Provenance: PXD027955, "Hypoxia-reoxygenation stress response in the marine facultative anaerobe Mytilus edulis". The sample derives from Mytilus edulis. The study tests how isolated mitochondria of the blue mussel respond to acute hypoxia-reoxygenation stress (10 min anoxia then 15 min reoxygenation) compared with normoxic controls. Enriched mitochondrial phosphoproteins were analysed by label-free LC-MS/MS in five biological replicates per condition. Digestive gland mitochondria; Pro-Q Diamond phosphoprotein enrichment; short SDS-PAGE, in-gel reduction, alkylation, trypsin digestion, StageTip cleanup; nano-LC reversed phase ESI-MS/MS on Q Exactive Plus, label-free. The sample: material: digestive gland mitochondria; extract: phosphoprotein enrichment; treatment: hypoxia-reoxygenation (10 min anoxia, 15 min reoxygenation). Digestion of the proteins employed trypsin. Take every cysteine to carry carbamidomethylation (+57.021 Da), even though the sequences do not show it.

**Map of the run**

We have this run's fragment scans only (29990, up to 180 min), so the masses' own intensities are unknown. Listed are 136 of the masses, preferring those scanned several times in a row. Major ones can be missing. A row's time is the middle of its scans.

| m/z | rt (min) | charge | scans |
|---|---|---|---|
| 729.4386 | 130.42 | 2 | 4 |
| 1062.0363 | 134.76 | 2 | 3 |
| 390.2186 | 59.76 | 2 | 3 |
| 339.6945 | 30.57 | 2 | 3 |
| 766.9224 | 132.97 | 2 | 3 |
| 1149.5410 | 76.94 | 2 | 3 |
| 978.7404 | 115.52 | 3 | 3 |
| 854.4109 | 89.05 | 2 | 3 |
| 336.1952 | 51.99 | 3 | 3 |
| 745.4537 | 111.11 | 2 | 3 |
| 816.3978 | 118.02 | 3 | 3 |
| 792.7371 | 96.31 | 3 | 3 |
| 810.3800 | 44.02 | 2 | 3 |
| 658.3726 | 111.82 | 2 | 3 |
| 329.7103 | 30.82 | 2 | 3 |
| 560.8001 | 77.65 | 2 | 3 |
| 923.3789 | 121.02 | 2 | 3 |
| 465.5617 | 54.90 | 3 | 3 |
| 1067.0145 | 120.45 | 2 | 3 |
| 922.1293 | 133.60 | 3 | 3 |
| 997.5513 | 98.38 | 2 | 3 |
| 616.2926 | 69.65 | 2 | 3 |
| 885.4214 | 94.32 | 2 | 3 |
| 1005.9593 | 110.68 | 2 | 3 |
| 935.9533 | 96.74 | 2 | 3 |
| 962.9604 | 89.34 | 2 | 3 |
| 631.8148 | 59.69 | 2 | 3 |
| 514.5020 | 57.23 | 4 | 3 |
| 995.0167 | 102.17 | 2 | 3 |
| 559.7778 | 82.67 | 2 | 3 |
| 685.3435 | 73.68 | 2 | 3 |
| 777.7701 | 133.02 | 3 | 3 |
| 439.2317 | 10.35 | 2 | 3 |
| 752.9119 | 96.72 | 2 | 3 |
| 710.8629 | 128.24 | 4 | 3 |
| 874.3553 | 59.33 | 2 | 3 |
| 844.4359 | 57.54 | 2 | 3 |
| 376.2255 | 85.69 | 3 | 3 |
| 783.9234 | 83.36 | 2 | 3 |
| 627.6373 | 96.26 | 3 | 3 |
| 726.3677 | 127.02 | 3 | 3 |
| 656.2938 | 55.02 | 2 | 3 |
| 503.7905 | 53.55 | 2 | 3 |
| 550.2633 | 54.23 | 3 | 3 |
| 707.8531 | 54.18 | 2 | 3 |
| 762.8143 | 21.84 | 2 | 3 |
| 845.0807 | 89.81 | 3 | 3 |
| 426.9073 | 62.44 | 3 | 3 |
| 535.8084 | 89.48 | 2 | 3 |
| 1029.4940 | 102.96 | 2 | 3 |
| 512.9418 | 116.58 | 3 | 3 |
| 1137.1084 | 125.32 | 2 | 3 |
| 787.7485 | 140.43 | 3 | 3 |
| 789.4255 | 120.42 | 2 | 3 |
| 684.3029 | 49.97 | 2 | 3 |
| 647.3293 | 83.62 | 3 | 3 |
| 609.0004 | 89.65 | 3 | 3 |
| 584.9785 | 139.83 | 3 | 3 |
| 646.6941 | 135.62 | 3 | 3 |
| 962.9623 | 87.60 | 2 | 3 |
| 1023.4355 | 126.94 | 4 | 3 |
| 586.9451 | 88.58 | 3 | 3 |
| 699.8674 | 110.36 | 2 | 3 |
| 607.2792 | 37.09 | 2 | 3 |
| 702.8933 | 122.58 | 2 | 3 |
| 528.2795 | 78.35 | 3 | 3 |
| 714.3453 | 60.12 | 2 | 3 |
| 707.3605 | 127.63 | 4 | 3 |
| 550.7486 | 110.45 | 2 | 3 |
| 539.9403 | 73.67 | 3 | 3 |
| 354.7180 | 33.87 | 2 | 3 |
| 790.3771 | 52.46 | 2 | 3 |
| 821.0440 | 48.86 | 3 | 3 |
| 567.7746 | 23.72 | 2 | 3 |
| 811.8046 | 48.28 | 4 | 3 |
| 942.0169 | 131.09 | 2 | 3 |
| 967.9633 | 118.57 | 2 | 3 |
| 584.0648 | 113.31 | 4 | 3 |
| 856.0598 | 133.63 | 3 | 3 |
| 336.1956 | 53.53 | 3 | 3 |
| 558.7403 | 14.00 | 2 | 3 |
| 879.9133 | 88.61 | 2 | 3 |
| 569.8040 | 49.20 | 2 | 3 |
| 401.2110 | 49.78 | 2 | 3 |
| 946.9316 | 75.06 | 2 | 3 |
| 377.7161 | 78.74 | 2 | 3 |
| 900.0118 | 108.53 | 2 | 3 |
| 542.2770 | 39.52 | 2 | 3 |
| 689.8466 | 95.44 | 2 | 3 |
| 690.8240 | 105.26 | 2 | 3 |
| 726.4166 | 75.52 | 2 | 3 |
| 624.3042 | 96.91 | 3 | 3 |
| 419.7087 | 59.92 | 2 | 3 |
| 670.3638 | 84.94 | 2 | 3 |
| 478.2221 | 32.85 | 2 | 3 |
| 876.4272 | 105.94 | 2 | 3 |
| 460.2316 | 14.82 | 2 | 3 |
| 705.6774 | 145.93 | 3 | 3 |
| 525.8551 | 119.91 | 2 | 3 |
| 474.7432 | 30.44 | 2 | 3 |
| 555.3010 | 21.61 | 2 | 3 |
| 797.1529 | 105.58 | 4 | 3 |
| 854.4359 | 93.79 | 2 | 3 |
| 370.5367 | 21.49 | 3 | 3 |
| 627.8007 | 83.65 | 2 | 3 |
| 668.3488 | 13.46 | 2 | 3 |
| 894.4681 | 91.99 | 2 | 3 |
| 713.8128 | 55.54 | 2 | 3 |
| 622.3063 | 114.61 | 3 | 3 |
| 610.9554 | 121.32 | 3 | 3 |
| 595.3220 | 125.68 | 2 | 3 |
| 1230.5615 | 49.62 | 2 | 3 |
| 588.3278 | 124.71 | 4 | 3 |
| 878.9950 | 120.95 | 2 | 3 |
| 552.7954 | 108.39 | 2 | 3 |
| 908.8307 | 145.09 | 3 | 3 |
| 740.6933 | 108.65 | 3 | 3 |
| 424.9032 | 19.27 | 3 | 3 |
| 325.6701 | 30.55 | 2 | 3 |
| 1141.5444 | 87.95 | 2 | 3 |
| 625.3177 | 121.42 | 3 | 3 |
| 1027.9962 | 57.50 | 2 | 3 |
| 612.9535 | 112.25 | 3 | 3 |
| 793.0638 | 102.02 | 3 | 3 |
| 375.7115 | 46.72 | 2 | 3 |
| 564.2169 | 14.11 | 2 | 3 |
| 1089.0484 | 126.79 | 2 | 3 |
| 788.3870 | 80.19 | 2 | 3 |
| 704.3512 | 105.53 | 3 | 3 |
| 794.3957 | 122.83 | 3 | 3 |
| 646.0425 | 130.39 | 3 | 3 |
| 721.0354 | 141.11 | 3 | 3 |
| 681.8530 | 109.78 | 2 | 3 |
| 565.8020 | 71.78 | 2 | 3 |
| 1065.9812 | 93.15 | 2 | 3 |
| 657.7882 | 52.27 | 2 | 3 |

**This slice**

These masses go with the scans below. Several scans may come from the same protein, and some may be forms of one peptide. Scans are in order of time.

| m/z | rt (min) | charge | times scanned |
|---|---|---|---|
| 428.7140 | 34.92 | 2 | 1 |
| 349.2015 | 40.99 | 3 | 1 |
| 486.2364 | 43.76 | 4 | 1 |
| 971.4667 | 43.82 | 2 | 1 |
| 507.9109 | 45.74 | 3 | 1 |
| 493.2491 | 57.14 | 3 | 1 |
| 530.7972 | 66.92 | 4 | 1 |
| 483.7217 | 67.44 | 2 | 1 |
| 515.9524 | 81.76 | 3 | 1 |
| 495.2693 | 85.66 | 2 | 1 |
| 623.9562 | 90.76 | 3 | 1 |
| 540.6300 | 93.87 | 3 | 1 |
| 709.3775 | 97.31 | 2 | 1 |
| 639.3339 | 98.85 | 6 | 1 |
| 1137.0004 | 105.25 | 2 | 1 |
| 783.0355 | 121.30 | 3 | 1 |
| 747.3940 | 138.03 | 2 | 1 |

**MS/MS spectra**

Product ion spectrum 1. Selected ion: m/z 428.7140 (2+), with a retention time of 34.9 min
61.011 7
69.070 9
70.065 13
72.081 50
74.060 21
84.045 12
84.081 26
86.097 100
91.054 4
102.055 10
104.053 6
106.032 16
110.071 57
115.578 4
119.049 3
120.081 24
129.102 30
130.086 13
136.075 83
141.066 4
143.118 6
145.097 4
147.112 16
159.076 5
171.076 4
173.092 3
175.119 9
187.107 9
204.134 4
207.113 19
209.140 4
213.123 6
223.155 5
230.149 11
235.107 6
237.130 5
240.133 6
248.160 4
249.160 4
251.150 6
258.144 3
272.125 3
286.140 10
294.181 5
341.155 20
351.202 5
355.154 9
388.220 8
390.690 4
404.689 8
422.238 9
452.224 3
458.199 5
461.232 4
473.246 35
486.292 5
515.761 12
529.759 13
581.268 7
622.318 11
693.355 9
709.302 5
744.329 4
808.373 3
Peptide candidates: {"YAAEAGFK": "99%"}
Peak identities: 84.045 [imm E-H2O] | 84.081 [imm K-NH3] | 102.055 [imm E] | 120.081 [imm F] | 129.102 [y1-H2O] | 130.086 [y1-NH3] | 136.075 [imm Y] | 147.112 [y1] | 207.113 [a2] | 235.107 [b2] | 272.125 [AAE internal] | 294.181 [y2] | 351.202 [y3] | 422.238 [y4] | 622.318 [y6] | 693.355 [y7]

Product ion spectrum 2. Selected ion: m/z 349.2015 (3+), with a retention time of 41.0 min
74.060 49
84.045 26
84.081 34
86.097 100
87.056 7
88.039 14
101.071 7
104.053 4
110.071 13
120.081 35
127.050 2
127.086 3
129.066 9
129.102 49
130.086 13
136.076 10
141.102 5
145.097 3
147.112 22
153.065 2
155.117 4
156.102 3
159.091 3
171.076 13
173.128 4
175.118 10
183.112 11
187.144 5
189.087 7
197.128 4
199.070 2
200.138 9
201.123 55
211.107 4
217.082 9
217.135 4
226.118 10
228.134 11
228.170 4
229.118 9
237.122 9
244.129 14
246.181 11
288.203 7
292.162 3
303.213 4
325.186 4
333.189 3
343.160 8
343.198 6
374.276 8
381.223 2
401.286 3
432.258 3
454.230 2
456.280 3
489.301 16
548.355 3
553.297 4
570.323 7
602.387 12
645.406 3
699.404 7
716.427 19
Peptide candidates: {"TDLNIDKVK": "99%"}
Peak identities: 74.060 [y1(2+)] | 84.081 [imm K-NH3] | 86.097 [imm L/I] | 87.056 [imm N] | 88.039 [imm D] | 129.102 [y1-H2O] | 130.086 [y1-NH3] | 147.112 [y1] | 189.087 [a2] | 199.070 [b2-H2O] | 217.082 [b2] | 228.170 [y2-H2O] | 246.181 [y2] | 343.160 [DLN internal] | 343.198 [p-H2O(3+)] | 374.276 [y3] | 456.280 [IDKV internal] | 489.301 [y4] | 602.387 [y5] | 699.404 [y6-NH3] | 716.427 [y6]

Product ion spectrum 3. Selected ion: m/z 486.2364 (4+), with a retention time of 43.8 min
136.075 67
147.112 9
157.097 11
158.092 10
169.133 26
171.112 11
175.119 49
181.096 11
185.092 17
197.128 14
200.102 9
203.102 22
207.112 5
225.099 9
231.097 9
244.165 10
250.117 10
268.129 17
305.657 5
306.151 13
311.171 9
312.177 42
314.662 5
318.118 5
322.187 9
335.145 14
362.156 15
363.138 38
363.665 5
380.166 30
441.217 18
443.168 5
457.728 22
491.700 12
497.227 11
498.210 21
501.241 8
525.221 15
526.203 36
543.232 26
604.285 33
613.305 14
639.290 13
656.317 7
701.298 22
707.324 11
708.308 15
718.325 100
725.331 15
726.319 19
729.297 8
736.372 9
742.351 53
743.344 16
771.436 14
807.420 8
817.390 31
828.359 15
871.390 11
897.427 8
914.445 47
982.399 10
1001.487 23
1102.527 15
Peptide candidates: {"QNHYISPTSPVNYEHR": "99%"}
Peak identities: 136.075 [imm Y] | 157.097 [SP-CO internal] | 158.092 [y1-NH3] | 169.133 [PV-CO internal] | 175.119 [y1] | 185.092 [SP internal] | 197.128 [PV internal] | 225.099 [b2-H2O] | 311.171 [PVN internal] | 312.177 [y2] | 362.156 [b3-H2O] | 363.138 [b3-NH3] | 363.665 [b6-NH3(2+)] | 380.166 [b3] | 441.217 [y3] | 457.728 [y7(2+)] | 501.241 [y8(2+)] | 525.221 [b4-H2O] | 526.203 [b4-NH3] | 543.232 [b4] | 604.285 [y4] | 639.290 [b5-NH3] | 656.317 [b5] | 701.298 [y5-NH3] | 718.325 [y5] | 725.331 [b6-H2O] | 726.319 [b6-NH3] | 742.351 [b13-H2O(2+)] | 743.344 [b6] | 817.390 [y6] | 897.427 [y7-NH3] | 914.445 [y7] | 1001.487 [y8] | 1102.527 [y9]

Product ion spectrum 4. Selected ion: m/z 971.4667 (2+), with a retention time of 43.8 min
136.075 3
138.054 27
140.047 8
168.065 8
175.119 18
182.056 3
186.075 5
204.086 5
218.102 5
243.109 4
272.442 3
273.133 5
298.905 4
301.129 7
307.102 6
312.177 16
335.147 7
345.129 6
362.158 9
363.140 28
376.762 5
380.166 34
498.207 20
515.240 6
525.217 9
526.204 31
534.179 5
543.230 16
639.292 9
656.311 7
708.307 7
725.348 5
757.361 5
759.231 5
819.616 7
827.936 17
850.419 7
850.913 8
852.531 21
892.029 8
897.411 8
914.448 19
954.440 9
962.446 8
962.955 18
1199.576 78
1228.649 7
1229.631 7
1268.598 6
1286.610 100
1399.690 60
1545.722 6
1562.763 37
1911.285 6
The same neutral mass as scan 3, at another charge and at about the same time. Recurring here: scan 3's b3, b4, b5, y1, y2 and y7.
Peptide candidates: {"QNHYISPTSPVNYEHR": "99%"}
Peak identities: 136.075 [imm Y] | 175.119 [y1] | 243.109 [b2] | 273.133 [HY-CO internal] | 301.129 [HY internal] | 312.177 [y2] | 362.158 [b3-H2O] | 363.140 [b3-NH3] | 380.166 [b3] | 525.217 [b4-H2O] | 526.204 [b4-NH3] | 543.230 [b4] | 639.292 [b5-NH3] | 656.311 [b5] | 850.419 [y14(2+)] | 850.913 [y14(2+)+i] | 897.411 [y7-NH3] | 914.448 [y7] | 962.446 [p-H2O(2+)] | 962.955 [p-NH3(2+)] | 1199.576 [y10] | 1268.598 [y11-H2O] | 1286.610 [y11] | 1399.690 [y12] | 1545.722 [y13-NH3] | 1562.763 [y13]

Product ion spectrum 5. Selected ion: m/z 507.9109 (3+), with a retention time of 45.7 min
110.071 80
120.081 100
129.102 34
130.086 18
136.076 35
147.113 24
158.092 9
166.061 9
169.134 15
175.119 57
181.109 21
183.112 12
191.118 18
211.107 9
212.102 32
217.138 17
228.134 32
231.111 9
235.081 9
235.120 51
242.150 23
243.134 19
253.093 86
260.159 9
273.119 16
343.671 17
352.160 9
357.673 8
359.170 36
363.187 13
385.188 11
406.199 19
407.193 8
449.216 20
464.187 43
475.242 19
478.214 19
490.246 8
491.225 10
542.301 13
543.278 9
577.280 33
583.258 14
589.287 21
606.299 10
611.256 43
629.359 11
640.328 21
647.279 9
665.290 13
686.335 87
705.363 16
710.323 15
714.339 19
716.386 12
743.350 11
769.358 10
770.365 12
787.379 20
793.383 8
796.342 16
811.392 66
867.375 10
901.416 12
Peptide candidates: {"HDPNFVPHVDSEK with an M+1 precursor": "99%"}
Peak identities: 110.071 [imm H] | 120.081 [imm F] | 129.102 [y1-H2O] | 130.086 [y1-NH3] | 147.113 [y1] | 212.102 [PN internal] | 235.081 [b2-H2O] | 235.120 [PH internal] | 253.093 [b2] | 352.160 [HVD internal] | 357.673 [y6(2+)] | 359.170 [PNF internal] | 363.187 [y3] | 406.199 [y7(2+)] | 449.216 [PHVD internal] | 464.187 [b4] | 478.214 [y4] | 577.280 [y5] | 583.258 [a5] | 611.256 [b5] | 665.290 [PHVDSE internal] | 710.323 [b6] | 714.339 [y6] | 793.383 [y7-H2O] | 811.392 [y7]

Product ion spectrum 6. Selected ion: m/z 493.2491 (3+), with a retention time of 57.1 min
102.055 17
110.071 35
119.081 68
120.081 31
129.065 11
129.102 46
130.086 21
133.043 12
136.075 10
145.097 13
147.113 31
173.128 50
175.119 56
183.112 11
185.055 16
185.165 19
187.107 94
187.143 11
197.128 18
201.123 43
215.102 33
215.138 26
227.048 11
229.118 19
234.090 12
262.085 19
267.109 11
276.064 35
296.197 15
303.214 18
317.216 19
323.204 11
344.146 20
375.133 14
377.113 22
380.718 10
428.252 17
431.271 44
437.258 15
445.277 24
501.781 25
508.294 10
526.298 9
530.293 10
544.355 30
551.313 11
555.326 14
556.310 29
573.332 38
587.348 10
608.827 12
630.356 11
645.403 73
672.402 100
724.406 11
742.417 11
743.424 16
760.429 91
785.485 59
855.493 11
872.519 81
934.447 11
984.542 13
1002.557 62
Peptide candidates: {"TCDVELDTLQKR": "99%"}
Peak identities: 102.055 [imm E] | 133.043 [imm C(cam)] | 175.119 [y1] | 234.090 [a2] | 262.085 [b2] | 303.214 [y2] | 323.204 [y5(2+)] | 344.146 [DVE internal] | 375.133 [CDV internal] | 377.113 [b3] | 380.718 [y6(2+)] | 428.252 [y7-H2O(2+)] | 431.271 [y3] | 437.258 [y7(2+)] | 501.781 [y8(2+)] | 544.355 [y4] | 551.313 [y9(2+)] | 608.827 [y10(2+)] | 645.403 [y5] | 742.417 [y6-H2O] | 760.429 [y6] | 984.542 [y8-H2O] | 1002.557 [y8]

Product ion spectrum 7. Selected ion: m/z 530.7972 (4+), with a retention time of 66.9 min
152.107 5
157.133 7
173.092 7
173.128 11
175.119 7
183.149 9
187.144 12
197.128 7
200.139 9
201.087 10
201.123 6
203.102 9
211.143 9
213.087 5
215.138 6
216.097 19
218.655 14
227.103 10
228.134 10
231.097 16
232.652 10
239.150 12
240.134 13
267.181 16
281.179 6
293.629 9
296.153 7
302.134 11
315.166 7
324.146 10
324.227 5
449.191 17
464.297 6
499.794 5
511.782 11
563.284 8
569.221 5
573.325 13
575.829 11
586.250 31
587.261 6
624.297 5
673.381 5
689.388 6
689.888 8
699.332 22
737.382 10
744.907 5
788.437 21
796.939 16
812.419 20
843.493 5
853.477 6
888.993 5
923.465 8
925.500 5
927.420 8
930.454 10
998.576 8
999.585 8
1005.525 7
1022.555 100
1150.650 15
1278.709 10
Peptide candidates: {"LTEAISQVQKPILLHCNR": "99%"}
Peak identities: 173.092 [EA-CO internal] | 173.128 [IS-CO internal] | 175.119 [y1] | 183.149 [PI-CO internal] | 187.144 [a2] | 197.128 [b2-H2O] | 200.139 [QV-CO internal] | 201.087 [EA internal] | 201.123 [IS internal] | 203.102 [TE-CO internal] | 211.143 [PI internal] | 213.087 [TE-H2O internal] | 215.138 [b2] | 216.097 [SQ internal] | 228.134 [QV internal] | 231.097 [TE internal] | 293.629 [y4(2+)] | 302.134 [TEA internal] | 315.166 [SQV internal] | 324.227 [PIL internal] | 449.191 [y3] | 511.782 [y8(2+)] | 569.221 [y4-NH3] | 575.829 [y9(2+)] | 586.250 [y4] | 689.388 [y11(2+)] | 689.888 [y11(2+)+i] | 699.332 [y5] | 744.907 [y12-NH3(2+)] | 796.939 [y13(2+)] | 812.419 [y6] | 853.477 [y14(2+)] | 888.993 [y15(2+)] | 925.500 [y7] | 1005.525 [y8-NH3] | 1022.555 [y8] | 1150.650 [y9] | 1278.709 [y10]

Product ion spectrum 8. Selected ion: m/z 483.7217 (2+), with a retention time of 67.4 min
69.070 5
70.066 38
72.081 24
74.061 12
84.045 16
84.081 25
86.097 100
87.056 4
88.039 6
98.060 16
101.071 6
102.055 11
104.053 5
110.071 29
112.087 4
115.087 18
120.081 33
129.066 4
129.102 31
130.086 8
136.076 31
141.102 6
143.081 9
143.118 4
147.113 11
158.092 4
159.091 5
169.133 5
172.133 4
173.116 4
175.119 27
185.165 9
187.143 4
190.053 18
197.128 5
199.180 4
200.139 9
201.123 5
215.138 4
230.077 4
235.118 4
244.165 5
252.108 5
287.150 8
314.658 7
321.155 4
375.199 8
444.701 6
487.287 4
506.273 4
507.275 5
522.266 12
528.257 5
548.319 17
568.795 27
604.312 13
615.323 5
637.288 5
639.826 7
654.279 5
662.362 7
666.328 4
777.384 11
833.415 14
Peptide candidates: {"[+42.0106]-M[+15.9949]DNPLYR": "99%"}
Peak identities: 70.066 [imm P] | 86.097 [imm L/I] | 87.056 [imm N] | 88.039 [imm D] | 104.053 [imm M] | 112.087 [imm R-NH3] | 136.076 [imm Y] | 158.092 [y1-NH3] | 175.119 [y1] | 190.053 [b1] | 321.155 [y2-NH3] | 548.319 [y4] | 662.362 [y5] | 777.384 [y6]

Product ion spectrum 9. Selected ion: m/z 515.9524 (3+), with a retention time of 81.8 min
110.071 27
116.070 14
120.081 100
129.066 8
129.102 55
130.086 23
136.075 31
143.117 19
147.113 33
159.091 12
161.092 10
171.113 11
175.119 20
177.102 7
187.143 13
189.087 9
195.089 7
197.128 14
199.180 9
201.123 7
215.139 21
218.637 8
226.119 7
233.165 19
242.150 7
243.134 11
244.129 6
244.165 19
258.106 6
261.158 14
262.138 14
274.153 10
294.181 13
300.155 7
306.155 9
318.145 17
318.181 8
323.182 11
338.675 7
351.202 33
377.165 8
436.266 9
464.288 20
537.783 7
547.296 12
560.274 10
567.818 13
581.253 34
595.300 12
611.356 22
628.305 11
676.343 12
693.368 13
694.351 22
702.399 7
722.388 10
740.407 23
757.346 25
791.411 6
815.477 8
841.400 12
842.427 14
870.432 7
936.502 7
Peptide candidates: {"KGHLQELEFIGFK": "99%"}
Peak identities: 110.071 [imm H] | 120.081 [imm F] | 129.102 [y1-H2O] | 130.086 [y1-NH3] | 147.113 [y1] | 218.637 [b4(2+)] | 274.153 [b5-NH3(2+)] | 294.181 [y2] | 306.155 [b3-NH3] | 318.181 [FIG internal] | 323.182 [b3] | 338.675 [b6-NH3(2+)] | 351.202 [y3] | 436.266 [b4] | 464.288 [y4] | 547.296 [b5-NH3] | 611.356 [y5] | 676.343 [b6-NH3] | 693.368 [b6] | 722.388 [y6-H2O]

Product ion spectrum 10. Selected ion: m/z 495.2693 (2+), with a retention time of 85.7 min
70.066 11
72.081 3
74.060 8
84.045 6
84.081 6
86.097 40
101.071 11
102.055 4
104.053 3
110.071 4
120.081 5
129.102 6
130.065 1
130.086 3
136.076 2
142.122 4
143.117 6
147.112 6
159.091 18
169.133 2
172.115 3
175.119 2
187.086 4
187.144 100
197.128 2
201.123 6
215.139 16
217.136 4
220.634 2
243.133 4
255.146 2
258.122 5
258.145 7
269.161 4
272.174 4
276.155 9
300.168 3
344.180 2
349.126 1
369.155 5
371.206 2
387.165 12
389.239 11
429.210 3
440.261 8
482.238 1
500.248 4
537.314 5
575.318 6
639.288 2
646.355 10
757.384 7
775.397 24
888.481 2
Peptide candidates: {"TLEAWLEK": "99%"}
Peak identities: 74.060 [a1] | 84.045 [imm E-H2O] | 84.081 [imm K-NH3] | 86.097 [imm L/I] | 102.055 [imm E] | 129.102 [y1-H2O] | 130.086 [y1-NH3] | 147.112 [y1] | 159.091 [imm W] | 187.144 [a2] | 197.128 [b2-H2O] | 215.139 [b2] | 243.133 [LE internal] | 258.122 [AW internal] | 258.145 [y2-H2O] | 272.174 [WL-CO internal] | 276.155 [y2] | 300.168 [WL internal] | 344.180 [b3] | 369.155 [EAW-H2O internal] | 371.206 [AWL internal] | 387.165 [EAW internal] | 389.239 [y3] | 429.210 [WLE internal] | 500.248 [LEAW internal] | 575.318 [y4] | 646.355 [y5] | 757.384 [y6-H2O] | 775.397 [y6] | 888.481 [y7]

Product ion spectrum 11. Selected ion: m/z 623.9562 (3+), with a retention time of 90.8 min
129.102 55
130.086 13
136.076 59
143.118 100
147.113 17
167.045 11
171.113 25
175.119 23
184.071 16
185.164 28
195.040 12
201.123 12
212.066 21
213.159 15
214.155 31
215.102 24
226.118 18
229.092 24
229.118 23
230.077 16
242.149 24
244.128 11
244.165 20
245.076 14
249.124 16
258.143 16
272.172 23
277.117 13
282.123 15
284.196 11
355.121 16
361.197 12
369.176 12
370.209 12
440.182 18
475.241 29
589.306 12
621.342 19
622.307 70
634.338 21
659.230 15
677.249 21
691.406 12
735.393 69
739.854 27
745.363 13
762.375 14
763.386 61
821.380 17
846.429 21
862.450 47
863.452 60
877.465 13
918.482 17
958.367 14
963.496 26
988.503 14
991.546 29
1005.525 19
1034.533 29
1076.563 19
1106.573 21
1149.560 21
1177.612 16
Peptide candidates: {"NNYGDEADKQLFNWR": "99%"}
Peak identities: 136.076 [imm Y] | 175.119 [y1] | 212.066 [b2-NH3] | 229.092 [b2] | 361.197 [y2] | 475.241 [y3] | 589.306 [y9(2+)] | 622.307 [y4] | 735.393 [y5] | 739.854 [y12(2+)] | 821.380 [y13(2+)] | 846.429 [y6-NH3] | 863.452 [y6] | 991.546 [y7] | 1106.573 [y8] | 1177.612 [y9]
Apparently also in the isolation window: VDATVETSLGEK (2+), giving 147.113 [y1] | 215.102 [b2] | 634.338 [y6] | 763.386 [y7] | 862.450 [y8] | 963.496 [y9] | 1034.533 [y10] | 1149.560 [y11]

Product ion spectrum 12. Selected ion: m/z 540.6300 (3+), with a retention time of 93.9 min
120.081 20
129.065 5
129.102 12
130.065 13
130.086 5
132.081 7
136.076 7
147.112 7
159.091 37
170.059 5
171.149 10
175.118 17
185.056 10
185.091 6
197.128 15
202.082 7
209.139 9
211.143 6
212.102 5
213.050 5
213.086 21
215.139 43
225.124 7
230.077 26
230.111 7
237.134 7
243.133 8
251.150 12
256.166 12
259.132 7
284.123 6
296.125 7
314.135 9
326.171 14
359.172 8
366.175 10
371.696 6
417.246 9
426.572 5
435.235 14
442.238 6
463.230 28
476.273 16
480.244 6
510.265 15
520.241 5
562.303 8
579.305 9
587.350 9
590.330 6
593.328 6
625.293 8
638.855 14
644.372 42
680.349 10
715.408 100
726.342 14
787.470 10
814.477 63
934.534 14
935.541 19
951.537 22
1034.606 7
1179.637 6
Peptide candidates: {"ELTPDLHVAGGLIER": "99%"}
Peak identities: 129.065 [AG internal] | 175.118 [y1] | 185.091 [PD-CO internal] | 209.139 [HV-CO internal] | 213.086 [PD internal] | 215.139 [a2] | 225.124 [b2-H2O] | 237.134 [HV internal] | 243.133 [b2] | 251.150 [LH internal] | 296.125 [TPD-H2O internal] | 314.135 [TPD internal] | 326.171 [b3-H2O] | 366.175 [DLH internal] | 417.246 [y3] | 463.230 [PDLH internal] | 476.273 [y9(2+)] | 587.350 [y5] | 590.330 [y11(2+)] | 638.855 [y12(2+)] | 644.372 [y6] | 715.408 [y7] | 814.477 [y8] | 951.537 [y9] | 1179.637 [y11]

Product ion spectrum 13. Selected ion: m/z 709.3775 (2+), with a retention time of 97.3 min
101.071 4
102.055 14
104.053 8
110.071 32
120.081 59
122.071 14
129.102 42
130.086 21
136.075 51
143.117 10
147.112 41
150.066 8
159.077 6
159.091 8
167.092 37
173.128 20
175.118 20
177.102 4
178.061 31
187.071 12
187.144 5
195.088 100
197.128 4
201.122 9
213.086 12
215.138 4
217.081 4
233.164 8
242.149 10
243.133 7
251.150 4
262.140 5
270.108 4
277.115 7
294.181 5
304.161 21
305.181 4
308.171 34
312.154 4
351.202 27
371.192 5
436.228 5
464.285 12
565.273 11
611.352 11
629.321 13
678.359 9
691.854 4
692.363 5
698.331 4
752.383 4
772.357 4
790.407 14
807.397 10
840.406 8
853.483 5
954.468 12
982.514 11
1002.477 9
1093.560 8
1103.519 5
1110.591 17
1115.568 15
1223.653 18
Against scan 9, this peptide measures about 128.09 Da lighter. Recurring here: that scan's y1, y2, y3, y4 and y5. Moved by the same mass: scan 9's b3 to 195.088 (b2 here), b4 to 308.171 (b3 here), b6 to 565.273 (b5 here).
Peptide candidates: {"GHLQELEFIGFK": "99%"}
Peak identities: 101.071 [imm Q] | 102.055 [imm E] | 110.071 [imm H] | 120.081 [imm F] | 129.102 [y1-H2O] | 130.086 [y1-NH3] | 147.112 [y1] | 167.092 [a2] | 195.088 [b2] | 215.138 [EL-CO internal] | 242.149 [LQ internal] | 243.133 [EL internal] | 251.150 [HL internal] | 277.115 [EF internal] | 294.181 [y2] | 308.171 [b3] | 351.202 [y3] | 371.192 [LQE internal] | 436.228 [b4] | 464.285 [y4] | 565.273 [b5] | 611.352 [y5] | 678.359 [b6] | 807.397 [b7] | 853.483 [y7] | 954.468 [b8] | 982.514 [y8] | 1093.560 [y9-NH3] | 1110.591 [y9] | 1223.653 [y10]

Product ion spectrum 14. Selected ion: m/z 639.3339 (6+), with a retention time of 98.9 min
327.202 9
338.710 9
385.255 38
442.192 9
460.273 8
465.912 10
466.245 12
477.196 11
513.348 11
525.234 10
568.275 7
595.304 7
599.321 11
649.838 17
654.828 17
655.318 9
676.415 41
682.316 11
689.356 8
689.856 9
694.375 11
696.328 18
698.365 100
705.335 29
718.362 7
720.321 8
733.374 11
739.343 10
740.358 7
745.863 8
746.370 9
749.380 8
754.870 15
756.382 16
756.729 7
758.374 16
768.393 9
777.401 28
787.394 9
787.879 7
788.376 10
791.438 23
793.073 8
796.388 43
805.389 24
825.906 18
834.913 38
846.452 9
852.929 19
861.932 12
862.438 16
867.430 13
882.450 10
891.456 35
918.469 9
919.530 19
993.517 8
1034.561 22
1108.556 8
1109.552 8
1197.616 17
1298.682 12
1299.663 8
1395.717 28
Peptide candidates: {"LDTTHNGKPSQETVTLLNVLDGTPTYDKDYKPLR with an M+1 precursor": "95%"}
Peak identities: 327.202 [LNV internal] | 338.710 [y5(2+)] | 385.255 [y3] | 442.192 [PSQE internal] | 460.273 [y7(2+)] | 465.912 [y11(3+)] | 466.245 [y11(3+)+i] | 477.196 [PTYD internal] | 513.348 [y4] | 568.275 [b5] | 599.321 [y9(2+)] | 649.838 [y10(2+)] | 676.415 [y5] | 682.316 [b6] | 689.356 [y11-H2O(2+)] | 689.856 [y11-NH3(2+)] | 696.328 [b13-H2O(2+)] | 698.365 [y11(2+)] | 705.335 [b13(2+)] | 720.321 [PTYDKD internal] | 739.343 [b7] | 745.863 [b14-H2O(2+)] | 746.370 [b14-H2O(2+)+i] | 754.870 [b14(2+)] | 768.393 [y13-H2O(2+)] | 777.401 [y13(2+)] | 791.438 [y6] | 796.388 [b15-H2O(2+)] | 805.389 [b15(2+)] | 825.906 [y14-H2O(2+)] | 834.913 [y14(2+)] | 852.929 [b16-H2O(2+)] | 861.932 [b16(2+)] | 862.438 [b16(2+)+i] | 867.430 [b8] | 882.450 [y15-H2O(2+)] | 891.456 [y15(2+)] | 918.469 [b17(2+)] | 919.530 [y7] | 1034.561 [y8] | 1197.616 [y9] | 1298.682 [y10] | 1395.717 [y11]

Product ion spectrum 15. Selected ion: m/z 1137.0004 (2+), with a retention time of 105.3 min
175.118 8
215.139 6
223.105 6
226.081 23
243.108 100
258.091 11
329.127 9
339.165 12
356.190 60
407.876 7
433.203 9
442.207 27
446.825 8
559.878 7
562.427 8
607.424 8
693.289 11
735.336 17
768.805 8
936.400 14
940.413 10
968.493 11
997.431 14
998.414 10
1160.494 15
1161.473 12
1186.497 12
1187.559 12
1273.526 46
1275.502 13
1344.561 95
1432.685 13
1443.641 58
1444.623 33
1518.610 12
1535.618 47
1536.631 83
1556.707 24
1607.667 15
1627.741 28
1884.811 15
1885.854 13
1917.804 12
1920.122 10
Peptide candidates: {"NQIFYAPYDYGQYTDNDGK with an M+1 precursor": "90%"}
Peak identities: 226.081 [b2-NH3] | 243.108 [b2] | 339.165 [b3-NH3] | 356.190 [b3] | 433.203 [y4] | 940.413 [y8] | 997.431 [y9] | 1160.494 [y10] | 1275.502 [y11] | 1443.641 [b12-NH3] | 1518.610 [y13-NH3] | 1535.618 [y13] | 1536.631 [y13+i]

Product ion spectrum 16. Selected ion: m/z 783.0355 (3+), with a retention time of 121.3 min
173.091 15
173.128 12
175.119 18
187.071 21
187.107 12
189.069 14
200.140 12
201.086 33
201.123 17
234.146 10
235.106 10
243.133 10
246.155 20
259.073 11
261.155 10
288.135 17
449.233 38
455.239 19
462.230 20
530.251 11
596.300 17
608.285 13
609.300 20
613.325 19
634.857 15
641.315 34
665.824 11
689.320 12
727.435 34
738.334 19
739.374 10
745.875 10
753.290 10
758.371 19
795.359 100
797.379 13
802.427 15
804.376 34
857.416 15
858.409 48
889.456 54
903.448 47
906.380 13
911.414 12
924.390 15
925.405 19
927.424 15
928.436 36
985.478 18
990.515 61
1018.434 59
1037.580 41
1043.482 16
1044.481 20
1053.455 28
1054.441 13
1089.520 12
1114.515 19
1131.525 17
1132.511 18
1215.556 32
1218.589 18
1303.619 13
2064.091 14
Peptide candidates: {"MGVADRLDCITADANFFSTNK with an M+1 precursor": "99%"}
Peak identities: 173.091 [y3-NH3(2+)] | 189.069 [b2] | 261.155 [y2] | 288.135 [b3] | 449.233 [y4] | 596.300 [y5] | 608.285 [y11(2+)] | 857.416 [y7] | 858.409 [b8] | 911.414 [y8-NH3] | 928.436 [y8] | 1018.434 [b9] | 1043.482 [y9] | 1044.481 [y9+i] | 1114.515 [y10] | 1131.525 [b10] | 1215.556 [y11] | 1303.619 [b12]

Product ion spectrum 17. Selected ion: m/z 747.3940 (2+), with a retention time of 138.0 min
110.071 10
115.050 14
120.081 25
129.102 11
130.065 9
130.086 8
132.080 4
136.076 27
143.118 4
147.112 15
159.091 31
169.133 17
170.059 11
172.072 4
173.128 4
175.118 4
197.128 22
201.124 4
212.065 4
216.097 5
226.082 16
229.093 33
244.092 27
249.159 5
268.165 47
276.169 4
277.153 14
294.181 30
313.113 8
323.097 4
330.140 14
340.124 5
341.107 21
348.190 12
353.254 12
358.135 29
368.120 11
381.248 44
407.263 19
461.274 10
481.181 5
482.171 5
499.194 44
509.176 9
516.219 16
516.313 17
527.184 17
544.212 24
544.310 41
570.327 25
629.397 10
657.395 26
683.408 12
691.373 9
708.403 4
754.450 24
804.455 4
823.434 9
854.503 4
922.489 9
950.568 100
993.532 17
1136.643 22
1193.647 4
Peptide candidates: {"GGNEWPVALYLFK": "99%"}
Peak identities: 115.050 [b2] | 120.081 [imm F] | 129.102 [y1-H2O] | 130.086 [y1-NH3] | 136.076 [imm Y] | 147.112 [y1] | 159.091 [imm W] | 169.133 [PV-CO internal] | 172.072 [GN internal] | 197.128 [PV internal] | 212.065 [b3-NH3] | 216.097 [NE-CO internal] | 226.082 [NE-H2O internal] | 229.093 [b3] | 244.092 [NE internal] | 268.165 [PVA internal] | 276.169 [y2-H2O] | 277.153 [y2-NH3] | 294.181 [y2] | 330.140 [a4] | 340.124 [b4-H2O] | 341.107 [b4-NH3] | 348.190 [ALY internal] | 358.135 [b4] | 381.248 [PVAL internal] | 407.263 [y3] | 461.274 [ALYL internal] | 516.219 [a5] | 527.184 [b5-NH3] | 544.212 [b5] | 544.310 [PVALY internal] | 570.327 [y4] | 657.395 [PVALYL internal] | 683.408 [y5] | 754.450 [y6] | 950.568 [y8] | 1136.643 [y9]

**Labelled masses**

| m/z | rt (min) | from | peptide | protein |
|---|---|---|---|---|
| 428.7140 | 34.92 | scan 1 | YAAEAGFK | Uncharacterized protein (A0A8S3TU63) |
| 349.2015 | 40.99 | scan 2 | TDLNIDKVK | Uncharacterized protein (A0A8S3TVX0) |
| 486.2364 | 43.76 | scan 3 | QNHYISPTSPVNYEHR | Uncharacterized protein (A0A8S3TU63) |
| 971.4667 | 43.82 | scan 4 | QNHYISPTSPVNYEHR | Uncharacterized protein (A0A8S3TU63) |
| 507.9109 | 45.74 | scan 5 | HDPNFVPHVDSEK with an M+1 precursor | Uncharacterized protein (A0A8S3TU63) |
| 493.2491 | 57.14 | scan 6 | TCDVELDTLQKR | Uncharacterized protein (A0A8S3TU63) |
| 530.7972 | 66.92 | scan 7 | LTEAISQVQKPILLHCNR | Uncharacterized protein (A0A8S3TU63) |
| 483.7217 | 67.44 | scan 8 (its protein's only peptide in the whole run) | [+42.0106]-M[+15.9949]DNPLYR | Uncharacterized protein (A0A8S3QHI9) (rests on one peptide) |
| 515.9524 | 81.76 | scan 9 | KGHLQELEFIGFK | Uncharacterized protein (A0A8S3TU63) |
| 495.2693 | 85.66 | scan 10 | TLEAWLEK | Uncharacterized protein (A0A8S3TVX0) |
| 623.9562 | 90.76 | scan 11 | NNYGDEADKQLFNWR | Uncharacterized protein (A0A8S3TVX0) |
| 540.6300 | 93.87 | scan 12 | ELTPDLHVAGGLIER | Uncharacterized protein (A0A8S3TU63) |
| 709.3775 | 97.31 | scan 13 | GHLQELEFIGFK | Uncharacterized protein (A0A8S3TU63) |
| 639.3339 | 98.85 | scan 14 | LDTTHNGKPSQETVTLLNVLDGTPTYDKDYKPLR with an M+1 precursor | Uncharacterized protein (A0A8S3TU63) |
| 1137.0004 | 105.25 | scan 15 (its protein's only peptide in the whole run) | NQIFYAPYDYGQYTDNDGK with an M+1 precursor | Transmembrane protein 117 (A0A8S3S1S1) (rests on one peptide) |
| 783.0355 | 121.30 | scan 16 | MGVADRLDCITADANFFSTNK with an M+1 precursor | Uncharacterized protein (A0A8S3TVX0) |
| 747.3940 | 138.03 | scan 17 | GGNEWPVALYLFK | Uncharacterized protein (A0A8S3TVX0) |

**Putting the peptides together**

- Scans 1, 3, 4, 5, 6, 7, 9, 12, 13 and 14: 9 peptides of Uncharacterized protein (MEDL_47423, A0A8S3TU63). These scans cover residues 32-43, 59-73, 77-84, 139-156, 174-186, 251-263, 270-303 and 319-334 of its 459 residues.
- Scans 2, 10, 11, 16 and 17: 5 peptides of Uncharacterized protein (MEDL_50208, A0A8S3TVX0). These scans cover residues 156-176, 274-290, 295-309 and 323-335 of its 342 residues.